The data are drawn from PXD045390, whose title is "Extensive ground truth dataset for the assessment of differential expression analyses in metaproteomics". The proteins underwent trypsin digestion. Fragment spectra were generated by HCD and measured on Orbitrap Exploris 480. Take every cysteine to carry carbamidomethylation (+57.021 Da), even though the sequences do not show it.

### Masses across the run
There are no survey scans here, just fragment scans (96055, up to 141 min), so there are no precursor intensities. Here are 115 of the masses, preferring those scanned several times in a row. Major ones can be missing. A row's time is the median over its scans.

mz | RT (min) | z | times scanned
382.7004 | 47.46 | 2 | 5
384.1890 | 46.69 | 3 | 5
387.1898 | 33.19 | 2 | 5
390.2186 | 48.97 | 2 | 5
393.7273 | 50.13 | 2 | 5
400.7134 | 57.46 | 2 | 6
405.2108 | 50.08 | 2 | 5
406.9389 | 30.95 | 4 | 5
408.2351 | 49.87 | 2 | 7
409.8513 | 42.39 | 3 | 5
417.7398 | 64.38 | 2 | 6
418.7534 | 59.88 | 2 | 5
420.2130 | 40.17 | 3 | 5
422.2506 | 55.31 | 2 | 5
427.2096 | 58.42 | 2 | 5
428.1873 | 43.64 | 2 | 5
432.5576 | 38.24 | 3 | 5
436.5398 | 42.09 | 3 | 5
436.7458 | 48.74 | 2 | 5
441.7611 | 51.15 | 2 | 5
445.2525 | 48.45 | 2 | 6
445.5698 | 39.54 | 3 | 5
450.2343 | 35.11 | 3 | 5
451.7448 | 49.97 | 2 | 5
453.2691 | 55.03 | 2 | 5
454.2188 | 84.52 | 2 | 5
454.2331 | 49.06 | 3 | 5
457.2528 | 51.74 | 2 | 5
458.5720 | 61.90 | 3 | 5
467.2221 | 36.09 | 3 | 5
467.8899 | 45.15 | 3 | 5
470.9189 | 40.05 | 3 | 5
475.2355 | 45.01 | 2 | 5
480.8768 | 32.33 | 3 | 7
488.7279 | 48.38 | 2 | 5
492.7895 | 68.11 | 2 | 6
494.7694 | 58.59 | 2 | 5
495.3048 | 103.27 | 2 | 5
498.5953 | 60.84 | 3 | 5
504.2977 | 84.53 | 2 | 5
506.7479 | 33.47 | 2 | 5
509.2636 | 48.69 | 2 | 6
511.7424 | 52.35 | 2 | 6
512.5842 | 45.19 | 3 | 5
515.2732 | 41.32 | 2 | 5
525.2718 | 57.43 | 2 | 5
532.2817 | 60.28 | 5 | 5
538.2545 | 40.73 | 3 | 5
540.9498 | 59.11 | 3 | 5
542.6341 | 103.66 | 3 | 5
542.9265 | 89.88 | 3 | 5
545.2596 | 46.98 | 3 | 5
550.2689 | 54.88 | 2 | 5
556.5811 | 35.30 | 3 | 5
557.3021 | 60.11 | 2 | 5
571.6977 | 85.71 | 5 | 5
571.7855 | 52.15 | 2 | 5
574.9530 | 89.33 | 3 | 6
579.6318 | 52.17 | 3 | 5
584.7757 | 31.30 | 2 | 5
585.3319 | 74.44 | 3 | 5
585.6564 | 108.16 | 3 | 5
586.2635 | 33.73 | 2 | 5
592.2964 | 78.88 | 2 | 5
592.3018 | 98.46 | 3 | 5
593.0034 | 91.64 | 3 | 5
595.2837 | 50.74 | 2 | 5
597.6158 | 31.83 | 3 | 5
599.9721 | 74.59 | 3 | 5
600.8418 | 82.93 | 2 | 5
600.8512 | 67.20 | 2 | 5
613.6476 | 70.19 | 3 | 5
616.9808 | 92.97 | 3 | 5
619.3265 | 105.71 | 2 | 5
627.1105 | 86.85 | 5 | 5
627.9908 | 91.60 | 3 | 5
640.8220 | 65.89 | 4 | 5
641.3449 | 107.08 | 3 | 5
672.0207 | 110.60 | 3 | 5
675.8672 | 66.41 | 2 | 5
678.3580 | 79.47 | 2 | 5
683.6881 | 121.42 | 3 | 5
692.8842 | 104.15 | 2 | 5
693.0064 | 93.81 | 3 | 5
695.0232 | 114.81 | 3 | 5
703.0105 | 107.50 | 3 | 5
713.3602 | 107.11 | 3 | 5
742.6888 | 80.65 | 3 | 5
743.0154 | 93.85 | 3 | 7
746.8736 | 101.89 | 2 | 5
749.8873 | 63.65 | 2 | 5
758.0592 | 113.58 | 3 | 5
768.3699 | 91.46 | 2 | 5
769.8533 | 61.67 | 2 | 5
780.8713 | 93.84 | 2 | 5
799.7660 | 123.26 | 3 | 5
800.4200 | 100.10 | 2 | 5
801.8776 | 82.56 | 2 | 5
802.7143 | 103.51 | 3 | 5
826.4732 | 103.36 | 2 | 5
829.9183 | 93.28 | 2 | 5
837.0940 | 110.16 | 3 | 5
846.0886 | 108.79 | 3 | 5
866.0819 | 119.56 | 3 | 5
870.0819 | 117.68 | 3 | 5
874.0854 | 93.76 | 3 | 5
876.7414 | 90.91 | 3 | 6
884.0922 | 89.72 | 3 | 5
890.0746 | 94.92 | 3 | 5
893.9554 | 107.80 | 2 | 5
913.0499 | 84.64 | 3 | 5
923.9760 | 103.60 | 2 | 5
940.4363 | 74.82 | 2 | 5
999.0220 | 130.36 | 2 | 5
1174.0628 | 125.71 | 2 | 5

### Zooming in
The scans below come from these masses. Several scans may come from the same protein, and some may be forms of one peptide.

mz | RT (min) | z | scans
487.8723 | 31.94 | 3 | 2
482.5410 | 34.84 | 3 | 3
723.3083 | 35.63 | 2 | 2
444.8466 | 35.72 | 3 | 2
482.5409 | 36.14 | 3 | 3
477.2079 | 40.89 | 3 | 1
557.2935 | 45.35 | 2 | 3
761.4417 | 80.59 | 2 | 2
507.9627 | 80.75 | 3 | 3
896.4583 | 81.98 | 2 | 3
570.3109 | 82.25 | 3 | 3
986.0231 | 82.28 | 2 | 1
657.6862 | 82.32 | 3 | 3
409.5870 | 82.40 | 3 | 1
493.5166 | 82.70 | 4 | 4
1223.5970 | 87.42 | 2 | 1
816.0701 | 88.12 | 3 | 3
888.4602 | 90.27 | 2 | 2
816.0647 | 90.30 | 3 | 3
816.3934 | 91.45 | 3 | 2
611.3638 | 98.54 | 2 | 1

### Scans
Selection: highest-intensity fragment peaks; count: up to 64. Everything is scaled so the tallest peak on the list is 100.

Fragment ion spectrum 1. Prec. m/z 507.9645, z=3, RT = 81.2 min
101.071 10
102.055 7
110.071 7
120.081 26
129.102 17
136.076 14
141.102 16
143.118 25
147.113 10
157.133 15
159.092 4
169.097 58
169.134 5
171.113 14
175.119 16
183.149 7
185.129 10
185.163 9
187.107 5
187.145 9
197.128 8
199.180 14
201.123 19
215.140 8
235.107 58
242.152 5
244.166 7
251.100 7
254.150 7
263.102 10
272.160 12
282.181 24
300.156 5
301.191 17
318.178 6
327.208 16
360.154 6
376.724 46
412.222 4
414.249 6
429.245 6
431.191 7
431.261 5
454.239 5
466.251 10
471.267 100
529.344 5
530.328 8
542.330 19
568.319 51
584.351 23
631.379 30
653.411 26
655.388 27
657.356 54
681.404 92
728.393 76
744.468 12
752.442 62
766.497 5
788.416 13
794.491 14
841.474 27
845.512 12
Annotation:
681.404,b7
728.393,y7
657.356,y6
568.319,b6
841.474,y8
653.411,a7
542.330,y5
129.102,y1-H2O
301.191,y3
794.491,b8
147.113,y1
101.071,imm Q
244.166,y2
429.245,y4
300.156,LAD internal
766.497,a8
412.222,y4-NH3
Likeliest peptide: SGRPIGILADLQGPK [0.99]

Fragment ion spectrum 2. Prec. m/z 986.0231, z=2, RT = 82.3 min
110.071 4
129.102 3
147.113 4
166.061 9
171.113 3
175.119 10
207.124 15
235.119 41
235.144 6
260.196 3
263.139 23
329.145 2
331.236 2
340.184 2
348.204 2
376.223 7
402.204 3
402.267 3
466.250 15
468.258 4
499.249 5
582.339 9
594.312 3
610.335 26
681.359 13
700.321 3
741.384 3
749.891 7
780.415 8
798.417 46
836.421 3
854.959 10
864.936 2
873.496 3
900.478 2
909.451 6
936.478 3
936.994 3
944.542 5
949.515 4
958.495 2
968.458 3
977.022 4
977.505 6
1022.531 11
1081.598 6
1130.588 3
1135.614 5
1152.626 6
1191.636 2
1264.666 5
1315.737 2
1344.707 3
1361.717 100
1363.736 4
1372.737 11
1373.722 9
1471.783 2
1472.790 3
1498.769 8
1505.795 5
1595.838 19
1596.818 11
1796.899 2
Annotation:
1361.717,y12
798.417,y14++
235.119,PH internal
610.335,b5
263.139,b2
1595.838,y14
207.124,PH-CO internal
466.250,y4
681.359,y12++
1022.531,y9
175.119,y1
854.959,y15++
582.339,a5
780.415,y7
1498.769,y13
749.891,y13++
376.223,b3
909.451,y8
977.505,precursor-NH3++
235.144,a2
1505.795,b13
1135.614,y10
1264.666,y11
110.071,imm H
949.515,b8
977.022,precursor-H2O++
836.421,b7
594.312,y5
936.478,y16++
741.384,y13-NH3++
1344.707,y12-NH3
1191.636,b10
340.184,PEI internal
1796.899,b16
348.204,LPH internal
Likeliest peptide: VYLPHPEILESVQPGHR [0.99]

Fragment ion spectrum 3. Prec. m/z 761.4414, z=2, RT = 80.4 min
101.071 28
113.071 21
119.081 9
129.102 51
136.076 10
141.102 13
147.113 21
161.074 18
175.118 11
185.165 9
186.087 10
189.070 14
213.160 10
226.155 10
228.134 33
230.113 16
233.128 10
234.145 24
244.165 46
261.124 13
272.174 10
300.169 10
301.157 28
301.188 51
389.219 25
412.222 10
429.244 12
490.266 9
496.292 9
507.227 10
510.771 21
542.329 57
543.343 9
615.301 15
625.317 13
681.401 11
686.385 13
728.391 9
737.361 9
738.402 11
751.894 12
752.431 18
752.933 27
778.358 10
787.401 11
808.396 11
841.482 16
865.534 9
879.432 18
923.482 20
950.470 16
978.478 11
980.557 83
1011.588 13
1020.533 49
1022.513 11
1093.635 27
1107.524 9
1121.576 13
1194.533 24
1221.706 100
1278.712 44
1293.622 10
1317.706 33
The same neutral mass as scan 1, in a different charge state. The peaks in common include that scan's b7, y1, y2, y3, y4, y5, y7 and y8.
Annotation:
1221.706,b12
980.557,b10
542.329,y5
301.188,y3
129.102,y1-H2O
244.165,y2
1278.712,b13
101.071,imm Q
301.157,b3
1093.635,b11
752.933,precursor-NH3++
147.113,y1
752.431,precursor-H2O++
841.482,y8
1011.588,y10
429.244,y4
681.401,b7
412.222,y4-NH3
186.087,QG internal
226.155,y2-H2O
728.391,y7
865.534,b9
Likeliest peptide: SGRPIGILADLQGPK [0.99]
Probable co-eluting peptide: GMTQGTPYKPVTPGQLYLDSK/3 at m/z 761.06, with b2 189.070, y2 234.145, y5 625.317, y6 738.402, y8 923.482, y9 1020.533, y10 1121.576, y12 1317.706

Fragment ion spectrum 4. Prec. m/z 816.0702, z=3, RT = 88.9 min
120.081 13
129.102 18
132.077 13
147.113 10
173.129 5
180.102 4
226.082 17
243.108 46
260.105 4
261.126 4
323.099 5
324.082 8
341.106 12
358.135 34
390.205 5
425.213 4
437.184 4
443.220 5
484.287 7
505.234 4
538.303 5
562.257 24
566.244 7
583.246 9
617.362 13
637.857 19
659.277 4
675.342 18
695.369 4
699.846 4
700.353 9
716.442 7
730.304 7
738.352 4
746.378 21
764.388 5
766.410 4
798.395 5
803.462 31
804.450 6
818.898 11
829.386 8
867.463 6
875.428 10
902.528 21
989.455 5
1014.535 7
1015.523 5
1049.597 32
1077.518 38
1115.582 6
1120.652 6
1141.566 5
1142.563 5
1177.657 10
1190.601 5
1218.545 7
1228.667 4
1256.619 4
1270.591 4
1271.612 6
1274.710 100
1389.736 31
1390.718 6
Annotation:
562.257,y5
746.378,y7
675.342,y6
120.081,imm F
875.428,y8
484.287,b4
1014.535,b9
1218.545,y11
1115.582,b10
867.463,b8
989.455,y9
390.205,y3
505.234,y4
766.410,b7
1228.667,b11
Likeliest peptide: VDLRPGQTFTLDNNEALGDQSR [0.99]
Probable co-eluting peptide: NQDPGAFVSVSGGGVLK/2 at m/z 816.43, with y1 147.113, b2 243.108, b3 358.135, b6 583.246, y7 617.362, y9 803.462, b8 829.386, y10 902.528, y11 1049.597, y13 1177.657, y14 1274.710, y15 1389.736

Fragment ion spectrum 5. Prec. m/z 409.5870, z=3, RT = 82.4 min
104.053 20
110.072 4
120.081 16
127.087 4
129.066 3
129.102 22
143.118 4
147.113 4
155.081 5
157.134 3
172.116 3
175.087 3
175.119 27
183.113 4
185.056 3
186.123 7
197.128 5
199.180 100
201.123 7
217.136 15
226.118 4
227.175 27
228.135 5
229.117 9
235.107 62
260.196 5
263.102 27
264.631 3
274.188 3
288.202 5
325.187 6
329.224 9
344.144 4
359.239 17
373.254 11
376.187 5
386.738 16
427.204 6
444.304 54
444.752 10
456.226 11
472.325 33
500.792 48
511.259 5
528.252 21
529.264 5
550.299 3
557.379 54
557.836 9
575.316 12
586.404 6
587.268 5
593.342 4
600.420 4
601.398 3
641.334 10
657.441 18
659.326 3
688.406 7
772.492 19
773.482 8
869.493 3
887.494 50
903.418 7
Annotation:
199.180,a2
887.494,y8
500.792,y9++
472.325,y4
175.119,y1
227.175,b2
657.441,y6
359.239,y3
386.738,y7++
329.224,y6++
288.202,y2
344.144,IDD internal
600.420,y5
Likeliest peptide: LLIDDGKLALR [0.99]

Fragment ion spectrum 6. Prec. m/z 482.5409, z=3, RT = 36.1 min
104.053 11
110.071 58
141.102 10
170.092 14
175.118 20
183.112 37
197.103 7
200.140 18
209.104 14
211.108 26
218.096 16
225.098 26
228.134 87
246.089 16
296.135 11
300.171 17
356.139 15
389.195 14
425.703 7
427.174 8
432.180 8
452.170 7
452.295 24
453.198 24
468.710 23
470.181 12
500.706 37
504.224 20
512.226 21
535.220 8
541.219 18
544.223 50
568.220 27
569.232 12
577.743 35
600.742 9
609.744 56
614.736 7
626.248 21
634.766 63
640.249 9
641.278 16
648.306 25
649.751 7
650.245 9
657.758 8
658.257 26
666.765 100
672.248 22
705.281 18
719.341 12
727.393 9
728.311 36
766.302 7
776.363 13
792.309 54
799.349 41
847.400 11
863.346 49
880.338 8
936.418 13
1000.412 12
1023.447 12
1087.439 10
Annotation:
666.765,y11++
228.134,b2
634.766,y11-CH4SO++
110.071,imm H
609.744,y10++
792.309,y6
544.223,y9++
863.346,y7
799.349,y7-CH4SO
500.706,y8++
728.311,y6-CH4SO
577.743,y10-CH4SO++
568.220,y4
225.098,SH internal
211.108,b2-NH3
658.257,y11-NH3++
453.198,y3
468.710,y8-CH4SO++
512.226,y9-CH4SO++
175.118,y1
504.224,y4-CH4SO
200.140,a2
705.281,y5
218.096,NM-CO internal
641.278,y5-CH4SO
246.089,NM internal
356.139,MSH internal
209.104,HA internal
389.195,y3-CH4SO
1023.447,y9-CH4SO
1000.412,y8
470.181,NMSH internal
296.135,SHA internal
104.053,imm M
1087.439,y9
600.742,y10-H2O++
427.174,MSHA internal
535.220,y9-H2O++
657.758,y11-H2O++
432.180,y7++
197.103,SH-CO internal
Likeliest peptide: INMSHASHDM[Oxidation]MR [0.50] or INMSHASHDMM[Oxidation]R [0.45]
These differ only in where the modification sits.
Probable co-eluting peptide: RVPVM[Oxidation]AGAGSNNTR/3 at m/z 482.58, with b4 452.295, y6 648.306, y7 719.341, b7 727.393, y8 776.363, y9 847.400

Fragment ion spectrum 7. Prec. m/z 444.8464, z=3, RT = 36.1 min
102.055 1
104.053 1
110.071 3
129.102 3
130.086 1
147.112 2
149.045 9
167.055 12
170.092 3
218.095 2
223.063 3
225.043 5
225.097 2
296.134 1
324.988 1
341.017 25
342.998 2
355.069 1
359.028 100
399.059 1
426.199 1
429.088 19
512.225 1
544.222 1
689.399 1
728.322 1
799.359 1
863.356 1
Annotation:
110.071,imm H
218.095,a2
544.222,y9++
512.225,y9-CH4SO++
104.053,imm M
863.356,y7
Likeliest peptide: NMSHASHDM[Oxidation]MR [0.30] or NMSHASHDMM[Oxidation]R [0.25]
These differ only in where the modification sits.

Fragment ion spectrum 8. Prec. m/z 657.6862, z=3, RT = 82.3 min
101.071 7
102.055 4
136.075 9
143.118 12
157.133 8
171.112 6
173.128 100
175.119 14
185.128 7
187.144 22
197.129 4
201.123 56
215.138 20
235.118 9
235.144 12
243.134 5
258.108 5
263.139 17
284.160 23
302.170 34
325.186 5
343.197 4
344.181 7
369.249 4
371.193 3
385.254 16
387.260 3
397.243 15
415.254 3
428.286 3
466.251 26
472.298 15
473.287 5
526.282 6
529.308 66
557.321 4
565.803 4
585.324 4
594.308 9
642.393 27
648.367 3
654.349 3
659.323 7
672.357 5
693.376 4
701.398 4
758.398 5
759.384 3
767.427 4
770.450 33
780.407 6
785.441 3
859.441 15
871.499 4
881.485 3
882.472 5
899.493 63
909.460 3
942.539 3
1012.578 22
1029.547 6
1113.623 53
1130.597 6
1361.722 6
Same neutral mass as scan 2, at another charge and at about the same time. Shared peaks include scan 2's b2, y1, y4, y5, y7, y8 and y12.
Annotation:
466.251,y4
263.139,b2
175.119,y1
235.144,a2
594.308,y5
136.075,imm Y
101.071,imm Q
780.407,y7
1361.722,y12
672.357,y12-H2O++
102.055,imm E
693.376,y6
909.460,y8
Likeliest peptide: VYLPHPEILESVQPGHR [0.90]
Probable co-eluting peptide: TVTIEQIGSPIR/2 at m/z 657.37, with b2 201.123, b3 302.170, y3 385.254, b4 415.254, y5 529.308, y6 642.393, y7 770.450, b7 785.441, y8 899.493, y9 1012.578, y10 1113.623

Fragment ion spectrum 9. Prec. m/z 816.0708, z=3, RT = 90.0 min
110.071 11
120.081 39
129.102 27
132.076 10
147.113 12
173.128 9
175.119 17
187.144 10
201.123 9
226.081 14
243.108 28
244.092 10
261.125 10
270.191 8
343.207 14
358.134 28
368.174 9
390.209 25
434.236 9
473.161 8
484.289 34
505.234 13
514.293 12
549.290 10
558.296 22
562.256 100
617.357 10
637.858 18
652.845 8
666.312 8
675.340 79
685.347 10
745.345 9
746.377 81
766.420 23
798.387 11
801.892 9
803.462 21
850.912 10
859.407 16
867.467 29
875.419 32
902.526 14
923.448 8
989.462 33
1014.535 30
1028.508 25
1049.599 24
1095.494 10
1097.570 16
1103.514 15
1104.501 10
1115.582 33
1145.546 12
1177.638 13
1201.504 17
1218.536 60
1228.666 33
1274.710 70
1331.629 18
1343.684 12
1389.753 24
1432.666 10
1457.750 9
Same precursor as scan 4. Recurring here: that scan's y3, y4, y5, y6, y7, y8, y9 and y11.
Annotation:
562.256,y5
746.377,y7
675.340,y6
1218.536,y11
120.081,imm F
484.289,b4
1115.582,b10
989.462,y9
1228.666,b11
875.419,y8
1014.535,b9
867.467,b8
358.134,NNE internal
390.209,y3
766.420,b7
558.296,b10++
1331.629,y12
1201.504,y11-NH3
175.119,y1
1097.570,b10-H2O
1103.514,y10
226.081,NE-H2O internal
505.234,y4
1343.684,b12
244.092,NE internal
1432.666,y13
549.290,b10-H2O++
850.912,b15++
1457.750,b13
434.236,b8++
666.312,y12++
270.191,LR internal
473.161,DNNE internal
Likeliest peptide: VDLRPGQTFTLDNNEALGDQSR [0.99]

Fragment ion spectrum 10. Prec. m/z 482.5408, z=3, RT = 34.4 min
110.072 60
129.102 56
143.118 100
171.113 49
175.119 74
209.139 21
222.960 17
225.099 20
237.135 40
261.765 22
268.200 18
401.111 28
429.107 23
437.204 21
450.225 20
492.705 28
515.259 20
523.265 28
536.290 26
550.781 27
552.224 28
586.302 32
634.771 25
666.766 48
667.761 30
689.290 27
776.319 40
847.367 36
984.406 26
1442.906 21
Annotation:
175.119,y1
110.072,imm H
666.766,y11++
776.319,y6
847.367,y7
492.705,y8++
552.224,y4
689.290,y5
984.406,y8
634.771,y11-CH4SO++
437.204,y3
Likeliest peptide: INM[Oxidation]SHASHDMMR [0.99]

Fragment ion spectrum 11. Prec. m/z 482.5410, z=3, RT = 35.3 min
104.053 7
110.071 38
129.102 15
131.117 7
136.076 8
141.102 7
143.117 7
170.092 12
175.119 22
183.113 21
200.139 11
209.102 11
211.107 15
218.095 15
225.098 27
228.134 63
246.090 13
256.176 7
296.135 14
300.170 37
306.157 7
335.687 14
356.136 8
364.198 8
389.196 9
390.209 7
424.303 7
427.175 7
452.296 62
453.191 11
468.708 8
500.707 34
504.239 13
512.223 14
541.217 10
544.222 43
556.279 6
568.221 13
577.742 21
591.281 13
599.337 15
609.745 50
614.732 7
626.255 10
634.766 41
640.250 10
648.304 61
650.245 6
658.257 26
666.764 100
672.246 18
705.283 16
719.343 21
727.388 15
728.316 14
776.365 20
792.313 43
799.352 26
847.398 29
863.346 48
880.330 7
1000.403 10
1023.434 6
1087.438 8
Annotation:
666.764,y11++
228.134,b2
609.745,y10++
863.346,y7
792.313,y6
544.222,y9++
634.766,y11-CH4SO++
110.071,imm H
500.707,y8++
225.098,SH internal
658.257,y11-NH3++
799.352,y7-CH4SO
175.119,y1
577.742,y10-CH4SO++
705.283,y5
211.107,b2-NH3
218.095,NM-CO internal
728.316,y6-CH4SO
296.135,SHA internal
512.223,y9-CH4SO++
568.221,y4
246.090,NM internal
209.102,HA internal
453.191,y3
200.139,a2
1000.403,y8
389.196,y3-CH4SO
356.136,MSH internal
468.708,y8-CH4SO++
1087.438,y9
104.053,imm M
427.175,MSHA internal
306.157,y2
1023.434,y9-CH4SO
Likeliest peptide: INMSHASHDM[Oxidation]MR [0.85] or INMSHASHDMM[Oxidation]R [0.15]
These differ only in where the modification sits.
Probable co-eluting peptide: RVPVM[Oxidation]AGAGSNNTR/3 at m/z 482.58, with b2 256.176, y3 390.209, b4 452.296, y5 591.281, y6 648.304, y7 719.343, b7 727.388, y8 776.365, y9 847.398

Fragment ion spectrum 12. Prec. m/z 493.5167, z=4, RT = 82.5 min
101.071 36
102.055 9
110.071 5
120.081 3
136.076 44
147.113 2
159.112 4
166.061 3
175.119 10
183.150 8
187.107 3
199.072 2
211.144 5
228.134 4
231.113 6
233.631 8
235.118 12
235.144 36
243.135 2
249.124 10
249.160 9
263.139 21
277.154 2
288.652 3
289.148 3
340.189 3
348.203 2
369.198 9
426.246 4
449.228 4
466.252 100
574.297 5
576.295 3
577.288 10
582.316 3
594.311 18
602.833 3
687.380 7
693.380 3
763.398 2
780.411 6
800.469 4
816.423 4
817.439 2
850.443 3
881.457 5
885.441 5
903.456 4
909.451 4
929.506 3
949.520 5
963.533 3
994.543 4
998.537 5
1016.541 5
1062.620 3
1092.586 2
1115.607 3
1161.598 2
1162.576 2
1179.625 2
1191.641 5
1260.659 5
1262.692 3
The same neutral mass as scan 8, in a different charge state and at about the same time. The peaks in common include scan 8's b2, y1, y4, y5, y6, y7 and y8.
Annotation:
466.252,y4
136.076,imm Y
235.144,a2
101.071,imm Q
263.139,b2
594.311,y5
235.118,PH internal
577.288,y5-NH3
175.119,y1
102.055,imm E
249.160,YL-CO internal
369.198,y3
183.150,LP-CO internal
233.631,y4++
687.380,PHPEIL internal
780.411,y7
949.520,b8
110.071,imm H
574.297,PHPEI internal
1191.641,b10
211.144,LP internal
1260.659,b11-H2O
449.228,y4-NH3
909.451,y8
159.112,SV-CO internal
228.134,VQ internal
187.107,SV internal
582.316,PEILE internal
693.380,y6
340.189,PEI internal
289.148,y5-NH3++
348.203,LPH internal
277.154,YL internal
243.135,EI internal
Likeliest peptide: VYLPHPEILESVQPGHR [0.99]

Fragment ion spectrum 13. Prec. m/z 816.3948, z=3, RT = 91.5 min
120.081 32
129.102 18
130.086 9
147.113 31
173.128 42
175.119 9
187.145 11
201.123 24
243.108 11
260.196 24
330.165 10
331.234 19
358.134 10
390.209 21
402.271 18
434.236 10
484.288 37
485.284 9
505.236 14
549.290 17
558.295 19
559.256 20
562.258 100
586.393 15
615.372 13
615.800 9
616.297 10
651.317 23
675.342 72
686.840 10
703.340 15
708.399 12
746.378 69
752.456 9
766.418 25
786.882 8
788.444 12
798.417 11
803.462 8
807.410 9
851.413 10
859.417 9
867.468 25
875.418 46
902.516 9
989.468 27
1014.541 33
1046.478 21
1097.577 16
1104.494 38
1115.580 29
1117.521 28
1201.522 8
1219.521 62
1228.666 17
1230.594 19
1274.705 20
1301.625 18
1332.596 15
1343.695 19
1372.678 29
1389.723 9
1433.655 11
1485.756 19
Relative to scan 9, this peptide measures about 0.97 Da heavier. Recurring here: that scan's y1, y3, y4, y5, y6, y7, y8 and y9. Shifted by that mass, divided by the ion's charge: scan 9's b15++ to 851.413, y10 to 1104.494, y11 to 1219.521, y12 to 1332.596, y13 to 1433.655.
Annotation:
562.258,y5
675.342,y6
746.378,y7
1219.521,y11
875.418,y8
1104.494,y10
484.288,b4
1014.541,b9
120.081,imm F
1115.580,b10
989.468,y9
867.468,b8
766.418,b7
390.209,y3
1343.695,b12
558.295,b10++
1228.666,b11
549.290,b10-H2O++
1097.577,b10-H2O
1332.596,y12
505.236,y4
1433.655,y13
851.413,b15++
434.236,b8++
330.165,TLD internal
175.119,y1
786.882,b14++
1201.522,y11-H2O
Likeliest peptide: VDLRPGQTFTLDN[Deamidated]NEALGDQSR [0.85] or VDLRPGQTFTLDNN[Deamidated]EALGDQSR [0.15]
These differ only in where the modification sits.

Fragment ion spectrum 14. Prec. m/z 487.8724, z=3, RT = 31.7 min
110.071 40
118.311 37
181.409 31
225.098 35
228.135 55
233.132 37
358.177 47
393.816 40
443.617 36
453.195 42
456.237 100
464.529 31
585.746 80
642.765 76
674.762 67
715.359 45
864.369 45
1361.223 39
Annotation:
642.765,y11-CH4SO++
674.762,y11++
228.135,b2
453.195,y3
110.071,imm H
Likeliest peptide: INM[Oxidation]SHASHDM[Oxidation]MR [0.45] or INM[Oxidation]SHASHDMM[Oxidation]R [0.40]
These differ only in where the modification sits.

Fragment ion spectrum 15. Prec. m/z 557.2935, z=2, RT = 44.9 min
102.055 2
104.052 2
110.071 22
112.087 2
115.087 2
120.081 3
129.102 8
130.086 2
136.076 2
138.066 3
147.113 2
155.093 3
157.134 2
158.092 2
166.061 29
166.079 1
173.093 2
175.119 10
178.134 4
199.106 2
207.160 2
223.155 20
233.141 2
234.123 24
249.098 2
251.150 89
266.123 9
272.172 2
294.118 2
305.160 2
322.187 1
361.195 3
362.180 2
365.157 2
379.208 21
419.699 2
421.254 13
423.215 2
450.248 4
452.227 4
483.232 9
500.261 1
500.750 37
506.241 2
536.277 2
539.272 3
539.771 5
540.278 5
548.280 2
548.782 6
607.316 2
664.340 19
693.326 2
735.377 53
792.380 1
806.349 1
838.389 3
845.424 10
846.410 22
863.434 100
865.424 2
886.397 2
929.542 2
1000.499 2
Annotation:
863.434,y8
251.150,b2
735.377,y7
500.750,y9++
846.410,y8-NH3
110.071,imm H
379.208,b3
223.155,a2
664.340,y6
421.254,y3
175.119,y1
845.424,y8-H2O
266.123,HQ internal
548.782,precursor-NH3++
450.248,b4
120.081,imm F
361.195,b3-H2O
536.277,y4
423.215,y8-H2O++
362.180,b3-NH3
305.160,y2-NH3
693.326,b7
158.092,y1-NH3
1000.499,y9
112.087,imm R-NH3
607.316,y5
233.141,b2-H2O
322.187,y2
Likeliest peptide: LHQAGADVFR [0.99]

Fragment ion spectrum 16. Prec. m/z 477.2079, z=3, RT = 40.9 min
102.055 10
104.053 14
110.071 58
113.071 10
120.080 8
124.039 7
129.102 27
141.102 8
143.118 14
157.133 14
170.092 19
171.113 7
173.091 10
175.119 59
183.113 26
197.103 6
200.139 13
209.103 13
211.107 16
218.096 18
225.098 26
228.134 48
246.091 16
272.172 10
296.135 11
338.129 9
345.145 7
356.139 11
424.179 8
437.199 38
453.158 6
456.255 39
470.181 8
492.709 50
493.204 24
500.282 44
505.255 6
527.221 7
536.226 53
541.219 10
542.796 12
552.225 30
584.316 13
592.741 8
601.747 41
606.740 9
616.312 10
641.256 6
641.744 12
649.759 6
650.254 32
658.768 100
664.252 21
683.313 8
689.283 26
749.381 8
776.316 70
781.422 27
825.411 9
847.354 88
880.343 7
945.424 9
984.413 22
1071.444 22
Compared with scan 10, this peptide measures about 16.00 Da lighter. Shared peaks include that scan's y1, y3, y4, y5, y6, y7, y8 and y8++. Shifted by that mass, divided by the ion's charge: that scan's y11++ to 658.768.
Annotation:
658.768,y11++
847.354,y7
776.316,y6
175.119,y1
110.071,imm H
536.226,y9++
492.709,y8++
228.134,b2
601.747,y10++
437.199,y3
650.254,y11-NH3++
552.225,y4
225.098,SH internal
689.283,y5
1071.444,y9
984.413,y8
218.096,NM-CO internal
211.107,b2-NH3
246.091,NM internal
104.053,imm M
200.139,a2
209.103,HA internal
356.139,MSH internal
296.135,SHA internal
338.129,MSH-H2O internal
470.181,NMSH internal
424.179,y7++
592.741,y10-H2O++
527.221,y9-H2O++
345.145,y5++
197.103,SH-CO internal
649.759,y11-H2O++
Likeliest peptide: INMSHASHDMMR [0.99]

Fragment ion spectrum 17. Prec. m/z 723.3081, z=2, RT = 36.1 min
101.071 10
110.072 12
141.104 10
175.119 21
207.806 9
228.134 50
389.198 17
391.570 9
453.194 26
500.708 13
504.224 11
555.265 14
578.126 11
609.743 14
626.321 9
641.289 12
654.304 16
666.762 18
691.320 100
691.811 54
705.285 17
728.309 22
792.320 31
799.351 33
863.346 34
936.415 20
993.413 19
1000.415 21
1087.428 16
The same neutral mass as scan 11, at another charge. A modification may sit on another residue here, which would move the fragments between the two sites. Shared peaks include scan 11's y5, y6, y7, y8, y8++, y9, y10++ and y11++.
Annotation:
228.134,b2
863.346,y7
799.351,y7-CH4SO
792.320,y6
453.194,y3
728.309,y6-CH4SO
1000.415,y8
175.119,y1
936.415,y8-CH4SO
993.413,b9
666.762,y11++
705.285,y5
389.198,y3-CH4SO
654.304,b6
1087.428,y9
609.743,y10++
500.708,y8++
110.072,imm H
504.224,y4-CH4SO
Likeliest peptide: INMSHASHDMM[Oxidation]R [0.55] or INMSHASHDM[Oxidation]MR [0.45]
These differ only in where the modification sits.

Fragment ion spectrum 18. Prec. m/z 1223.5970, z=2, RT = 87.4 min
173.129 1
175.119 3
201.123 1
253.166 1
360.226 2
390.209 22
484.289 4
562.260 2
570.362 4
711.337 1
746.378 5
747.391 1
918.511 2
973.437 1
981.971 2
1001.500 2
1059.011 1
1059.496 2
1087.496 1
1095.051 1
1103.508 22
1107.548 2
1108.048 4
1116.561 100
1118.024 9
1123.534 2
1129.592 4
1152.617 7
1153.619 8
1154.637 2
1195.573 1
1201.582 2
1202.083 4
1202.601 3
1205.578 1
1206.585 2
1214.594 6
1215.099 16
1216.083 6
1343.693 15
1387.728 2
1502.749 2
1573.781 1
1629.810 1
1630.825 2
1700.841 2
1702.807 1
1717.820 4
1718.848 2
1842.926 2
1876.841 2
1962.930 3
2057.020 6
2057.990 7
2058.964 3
Same neutral mass as scan 4, at another charge. The peaks in common include scan 4's b4, y3, y5 and y7.
Annotation:
1116.561,y20++
390.209,y3
1103.508,y10
1215.099,precursor-NH3++
1343.693,b12
1214.594,precursor-H2O++
2057.020,b19
746.378,y7
1108.048,y20-NH3++
484.289,b4
1962.930,y18
175.119,y1
1107.548,y20-H2O++
1700.841,b15
562.260,y5
981.971,y18++
973.437,y18-NH3++
Likeliest peptide: VDLRPGQTFTLDNNEALGDQSR [0.90]

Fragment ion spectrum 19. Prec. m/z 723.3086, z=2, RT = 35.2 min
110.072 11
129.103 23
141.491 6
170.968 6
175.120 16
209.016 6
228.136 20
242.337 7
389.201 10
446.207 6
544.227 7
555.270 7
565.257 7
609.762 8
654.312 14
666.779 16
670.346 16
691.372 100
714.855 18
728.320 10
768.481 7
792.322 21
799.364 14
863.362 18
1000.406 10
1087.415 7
The same neutral mass as scan 11, at another charge and at about the same time. The peaks in common include scan 11's b2, y1, y6, y7, y8, y9++ and y11++.
Annotation:
792.322,y6
228.136,b2
863.362,y7
666.779,y11++
175.120,y1
654.312,b6
110.072,imm H
728.320,y6-CH4SO
389.201,y3-CH4SO
1000.406,y8
565.257,b5-H2O
544.227,y9++
446.207,b4
Likeliest peptide: INMSHASHDM[Oxidation]MR [0.55] or INMSHASHDMM[Oxidation]R [0.45]
These differ only in where the modification sits.

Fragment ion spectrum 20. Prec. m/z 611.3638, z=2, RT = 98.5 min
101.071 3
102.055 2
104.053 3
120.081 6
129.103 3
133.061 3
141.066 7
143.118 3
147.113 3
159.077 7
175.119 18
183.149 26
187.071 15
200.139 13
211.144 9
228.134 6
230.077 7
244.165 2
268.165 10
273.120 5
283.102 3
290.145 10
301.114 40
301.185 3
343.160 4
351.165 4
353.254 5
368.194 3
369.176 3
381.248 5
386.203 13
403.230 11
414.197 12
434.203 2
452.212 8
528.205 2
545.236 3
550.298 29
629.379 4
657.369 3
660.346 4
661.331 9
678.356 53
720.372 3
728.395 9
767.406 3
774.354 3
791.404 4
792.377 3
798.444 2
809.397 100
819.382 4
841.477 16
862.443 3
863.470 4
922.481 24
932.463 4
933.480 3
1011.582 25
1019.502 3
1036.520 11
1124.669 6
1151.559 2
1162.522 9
Against scan 3, this peptide measures about 300.16 Da lighter. The peaks in common include scan 3's y1, y2, y3, y7, y8 and y10. Shifted by that mass: that scan's b7 to 381.248 (b4 here).
Annotation:
183.149,a2
1011.582,y10
841.477,y8
268.165,b3
728.395,y7
211.144,b2
1124.669,y11
353.254,a4
381.248,b4
129.103,y1-H2O
101.071,imm Q
301.185,y3
147.113,y1
244.165,y2
Likeliest peptide: PIGILADLQGPK [0.99]

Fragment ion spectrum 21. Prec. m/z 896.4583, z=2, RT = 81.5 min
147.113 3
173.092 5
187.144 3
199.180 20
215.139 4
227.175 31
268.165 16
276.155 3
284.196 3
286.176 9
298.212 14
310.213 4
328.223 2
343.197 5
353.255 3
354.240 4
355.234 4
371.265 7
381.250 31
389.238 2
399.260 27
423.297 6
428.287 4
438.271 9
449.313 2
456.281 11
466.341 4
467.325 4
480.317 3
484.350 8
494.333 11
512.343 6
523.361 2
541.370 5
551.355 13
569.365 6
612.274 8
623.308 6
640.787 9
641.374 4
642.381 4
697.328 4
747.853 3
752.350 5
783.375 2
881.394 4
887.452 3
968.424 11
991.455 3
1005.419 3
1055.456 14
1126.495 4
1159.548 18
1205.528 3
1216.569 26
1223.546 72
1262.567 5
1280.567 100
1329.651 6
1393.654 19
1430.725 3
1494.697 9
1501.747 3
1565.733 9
Annotation:
1280.567,y12
1223.546,y11
381.250,b4-H2O
227.175,b2
399.260,b4
1216.569,y12-CH4SO
199.180,a2
1393.654,y13
1159.548,y11-CH4SO
268.165,LGP internal
1055.456,y9
298.212,b3
551.355,b6-H2O
968.424,y8
494.333,b5-H2O
640.787,y12++
1494.697,y14
1565.733,y15
286.176,LAT internal
612.274,y11++
484.350,a5
371.265,a4
512.343,b5
623.308,y5
1329.651,y13-CH4SO
569.365,b6
173.092,AT internal
541.370,a6
343.197,ATLG internal
752.350,y6
1262.567,y12-H2O
1126.495,y10
215.139,TL internal
881.394,y7
697.328,y13++
1205.528,y11-H2O
187.144,TL-CO internal
887.452,precursor-H2O++
276.155,y2
991.455,y9-CH4SO
147.113,y1
747.853,y14++
1501.747,y15-CH4SO
389.238,y3
783.375,y15++
Likeliest peptide: ILATLGPASSEESM[Oxidation]IEK [0.99]

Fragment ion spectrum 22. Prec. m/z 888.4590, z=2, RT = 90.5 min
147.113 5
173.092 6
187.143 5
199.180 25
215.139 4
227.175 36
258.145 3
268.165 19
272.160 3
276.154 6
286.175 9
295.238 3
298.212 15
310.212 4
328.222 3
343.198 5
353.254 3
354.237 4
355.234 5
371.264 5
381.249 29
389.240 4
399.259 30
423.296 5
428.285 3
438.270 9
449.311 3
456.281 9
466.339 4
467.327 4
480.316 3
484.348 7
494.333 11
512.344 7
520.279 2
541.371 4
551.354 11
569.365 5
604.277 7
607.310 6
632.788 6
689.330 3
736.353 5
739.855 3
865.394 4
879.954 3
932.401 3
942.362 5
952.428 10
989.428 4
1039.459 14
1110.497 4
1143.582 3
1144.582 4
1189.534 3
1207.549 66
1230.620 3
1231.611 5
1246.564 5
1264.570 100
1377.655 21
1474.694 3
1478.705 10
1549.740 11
Against scan 21, the neutral mass is about 16.00 Da lighter. Recurring here: scan 21's b2, b3, b4, b5, b6, y1, y2 and y3. Shifted by that mass: that scan's y5 to 607.310, y6 to 736.353, y7 to 865.394, y8 to 952.428, y9 to 1039.459.
Annotation:
1264.570,y12
1207.549,y11
227.175,b2
399.259,b4
381.249,b4-H2O
199.180,a2
1377.655,y13
268.165,LGP internal
298.212,b3
1039.459,y9
494.333,b5-H2O
1549.740,y15
551.354,b6-H2O
1478.705,y14
952.428,y8
286.175,LAT internal
484.348,a5
604.277,y11++
512.344,b5
632.788,y12++
607.310,y5
276.154,y2
173.092,AT internal
371.264,a4
147.113,y1
343.198,ATLG internal
187.143,TL-CO internal
736.353,y6
569.365,b6
1246.564,y12-H2O
215.139,TL internal
1110.497,y10
865.394,y7
389.240,y3
541.371,a6
258.145,y2-H2O
739.855,y14++
272.160,TLG internal
689.330,y13++
1189.534,y11-H2O
520.279,y4
Likeliest peptide: ILATLGPASSEESMIEK [0.99]

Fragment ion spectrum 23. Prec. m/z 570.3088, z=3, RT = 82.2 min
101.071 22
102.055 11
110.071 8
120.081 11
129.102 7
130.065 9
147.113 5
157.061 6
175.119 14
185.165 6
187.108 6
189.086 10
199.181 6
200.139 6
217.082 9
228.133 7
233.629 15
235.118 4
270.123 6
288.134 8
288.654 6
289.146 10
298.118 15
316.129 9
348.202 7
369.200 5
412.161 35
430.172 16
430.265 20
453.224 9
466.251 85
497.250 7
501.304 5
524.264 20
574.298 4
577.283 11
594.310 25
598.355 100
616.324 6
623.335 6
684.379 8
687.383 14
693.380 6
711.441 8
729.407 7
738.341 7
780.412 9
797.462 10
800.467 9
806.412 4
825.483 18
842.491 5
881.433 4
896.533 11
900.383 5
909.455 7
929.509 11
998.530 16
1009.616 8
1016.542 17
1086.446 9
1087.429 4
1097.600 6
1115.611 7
Relative to scan 2, this peptide measures about 262.13 Da lighter. Shared peaks include scan 2's y1, y4, y5, y7 and y8. Shifted by that mass: that scan's b5 to 348.202 (b3 here), b7 to 574.298 (b5 here), b8 to 687.383 (b6 here), b10 to 929.509 (b8 here).
Annotation:
466.251,y4
594.310,y5
101.071,imm Q
1016.542,b9
998.530,b9-H2O
233.629,y4++
175.119,y1
687.383,b6
577.283,y5-NH3
102.055,imm E
929.509,b8
289.146,y5-NH3++
780.412,y7
800.467,b7
110.071,imm H
1115.611,b10
909.455,y8
348.202,b3
693.380,y6
1097.600,b10-H2O
369.200,y3
574.298,b5
Likeliest peptide: LPHPEILESVQPGHR [0.99]

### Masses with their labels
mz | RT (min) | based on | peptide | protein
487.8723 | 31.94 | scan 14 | INM[Oxidation]SHASHDM[Oxidation]MR (site uncertain) | ttuE
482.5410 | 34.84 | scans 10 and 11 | INM[Oxidation]SHASHDMMR | ttuE
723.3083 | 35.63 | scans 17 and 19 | INMSHASHDMM[Oxidation]R (site uncertain) | ttuE
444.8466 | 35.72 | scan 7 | NMSHASHDM[Oxidation]MR (only a guess) | ttuE, if the peptide is right
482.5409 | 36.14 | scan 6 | INMSHASHDM[Oxidation]MR (site uncertain) | ttuE
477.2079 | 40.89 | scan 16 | INMSHASHDMMR | ttuE
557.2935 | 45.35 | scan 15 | LHQAGADVFR | ttuE
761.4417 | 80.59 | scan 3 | SGRPIGILADLQGPK | ttuE
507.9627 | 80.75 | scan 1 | SGRPIGILADLQGPK | ttuE
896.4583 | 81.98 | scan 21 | ILATLGPASSEESM[Oxidation]IEK | ttuE
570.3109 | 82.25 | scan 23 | LPHPEILESVQPGHR | ttuE
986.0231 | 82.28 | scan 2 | VYLPHPEILESVQPGHR | ttuE
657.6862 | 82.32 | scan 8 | VYLPHPEILESVQPGHR | ttuE
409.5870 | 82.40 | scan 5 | LLIDDGKLALR | ttuE
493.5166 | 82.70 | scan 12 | VYLPHPEILESVQPGHR | ttuE
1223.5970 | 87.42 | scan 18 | VDLRPGQTFTLDNNEALGDQSR | ttuE
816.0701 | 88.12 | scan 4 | VDLRPGQTFTLDNNEALGDQSR | ttuE
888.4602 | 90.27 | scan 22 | ILATLGPASSEESMIEK | ttuE
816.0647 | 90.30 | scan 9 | VDLRPGQTFTLDNNEALGDQSR | ttuE
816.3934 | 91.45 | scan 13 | VDLRPGQTFTLDN[Deamidated]NEALGDQSR (site uncertain) | ttuE
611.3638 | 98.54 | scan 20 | PIGILADLQGPK | ttuE

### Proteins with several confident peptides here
- Scans 1, 2, 3, 4, 5, 6, 8, 9, 10, 11, 12, 13, 14, 15, 16, 17, 18, 19, 20, 21, 22 and 23: 9 peptides of Pyruvate kinase (ttuE, Q1MBY2, Rhizobium johnstonii). These scans cover residues 9-47, 60-74 and 85-134 of its 479 residues. Scan 7 may belong here too.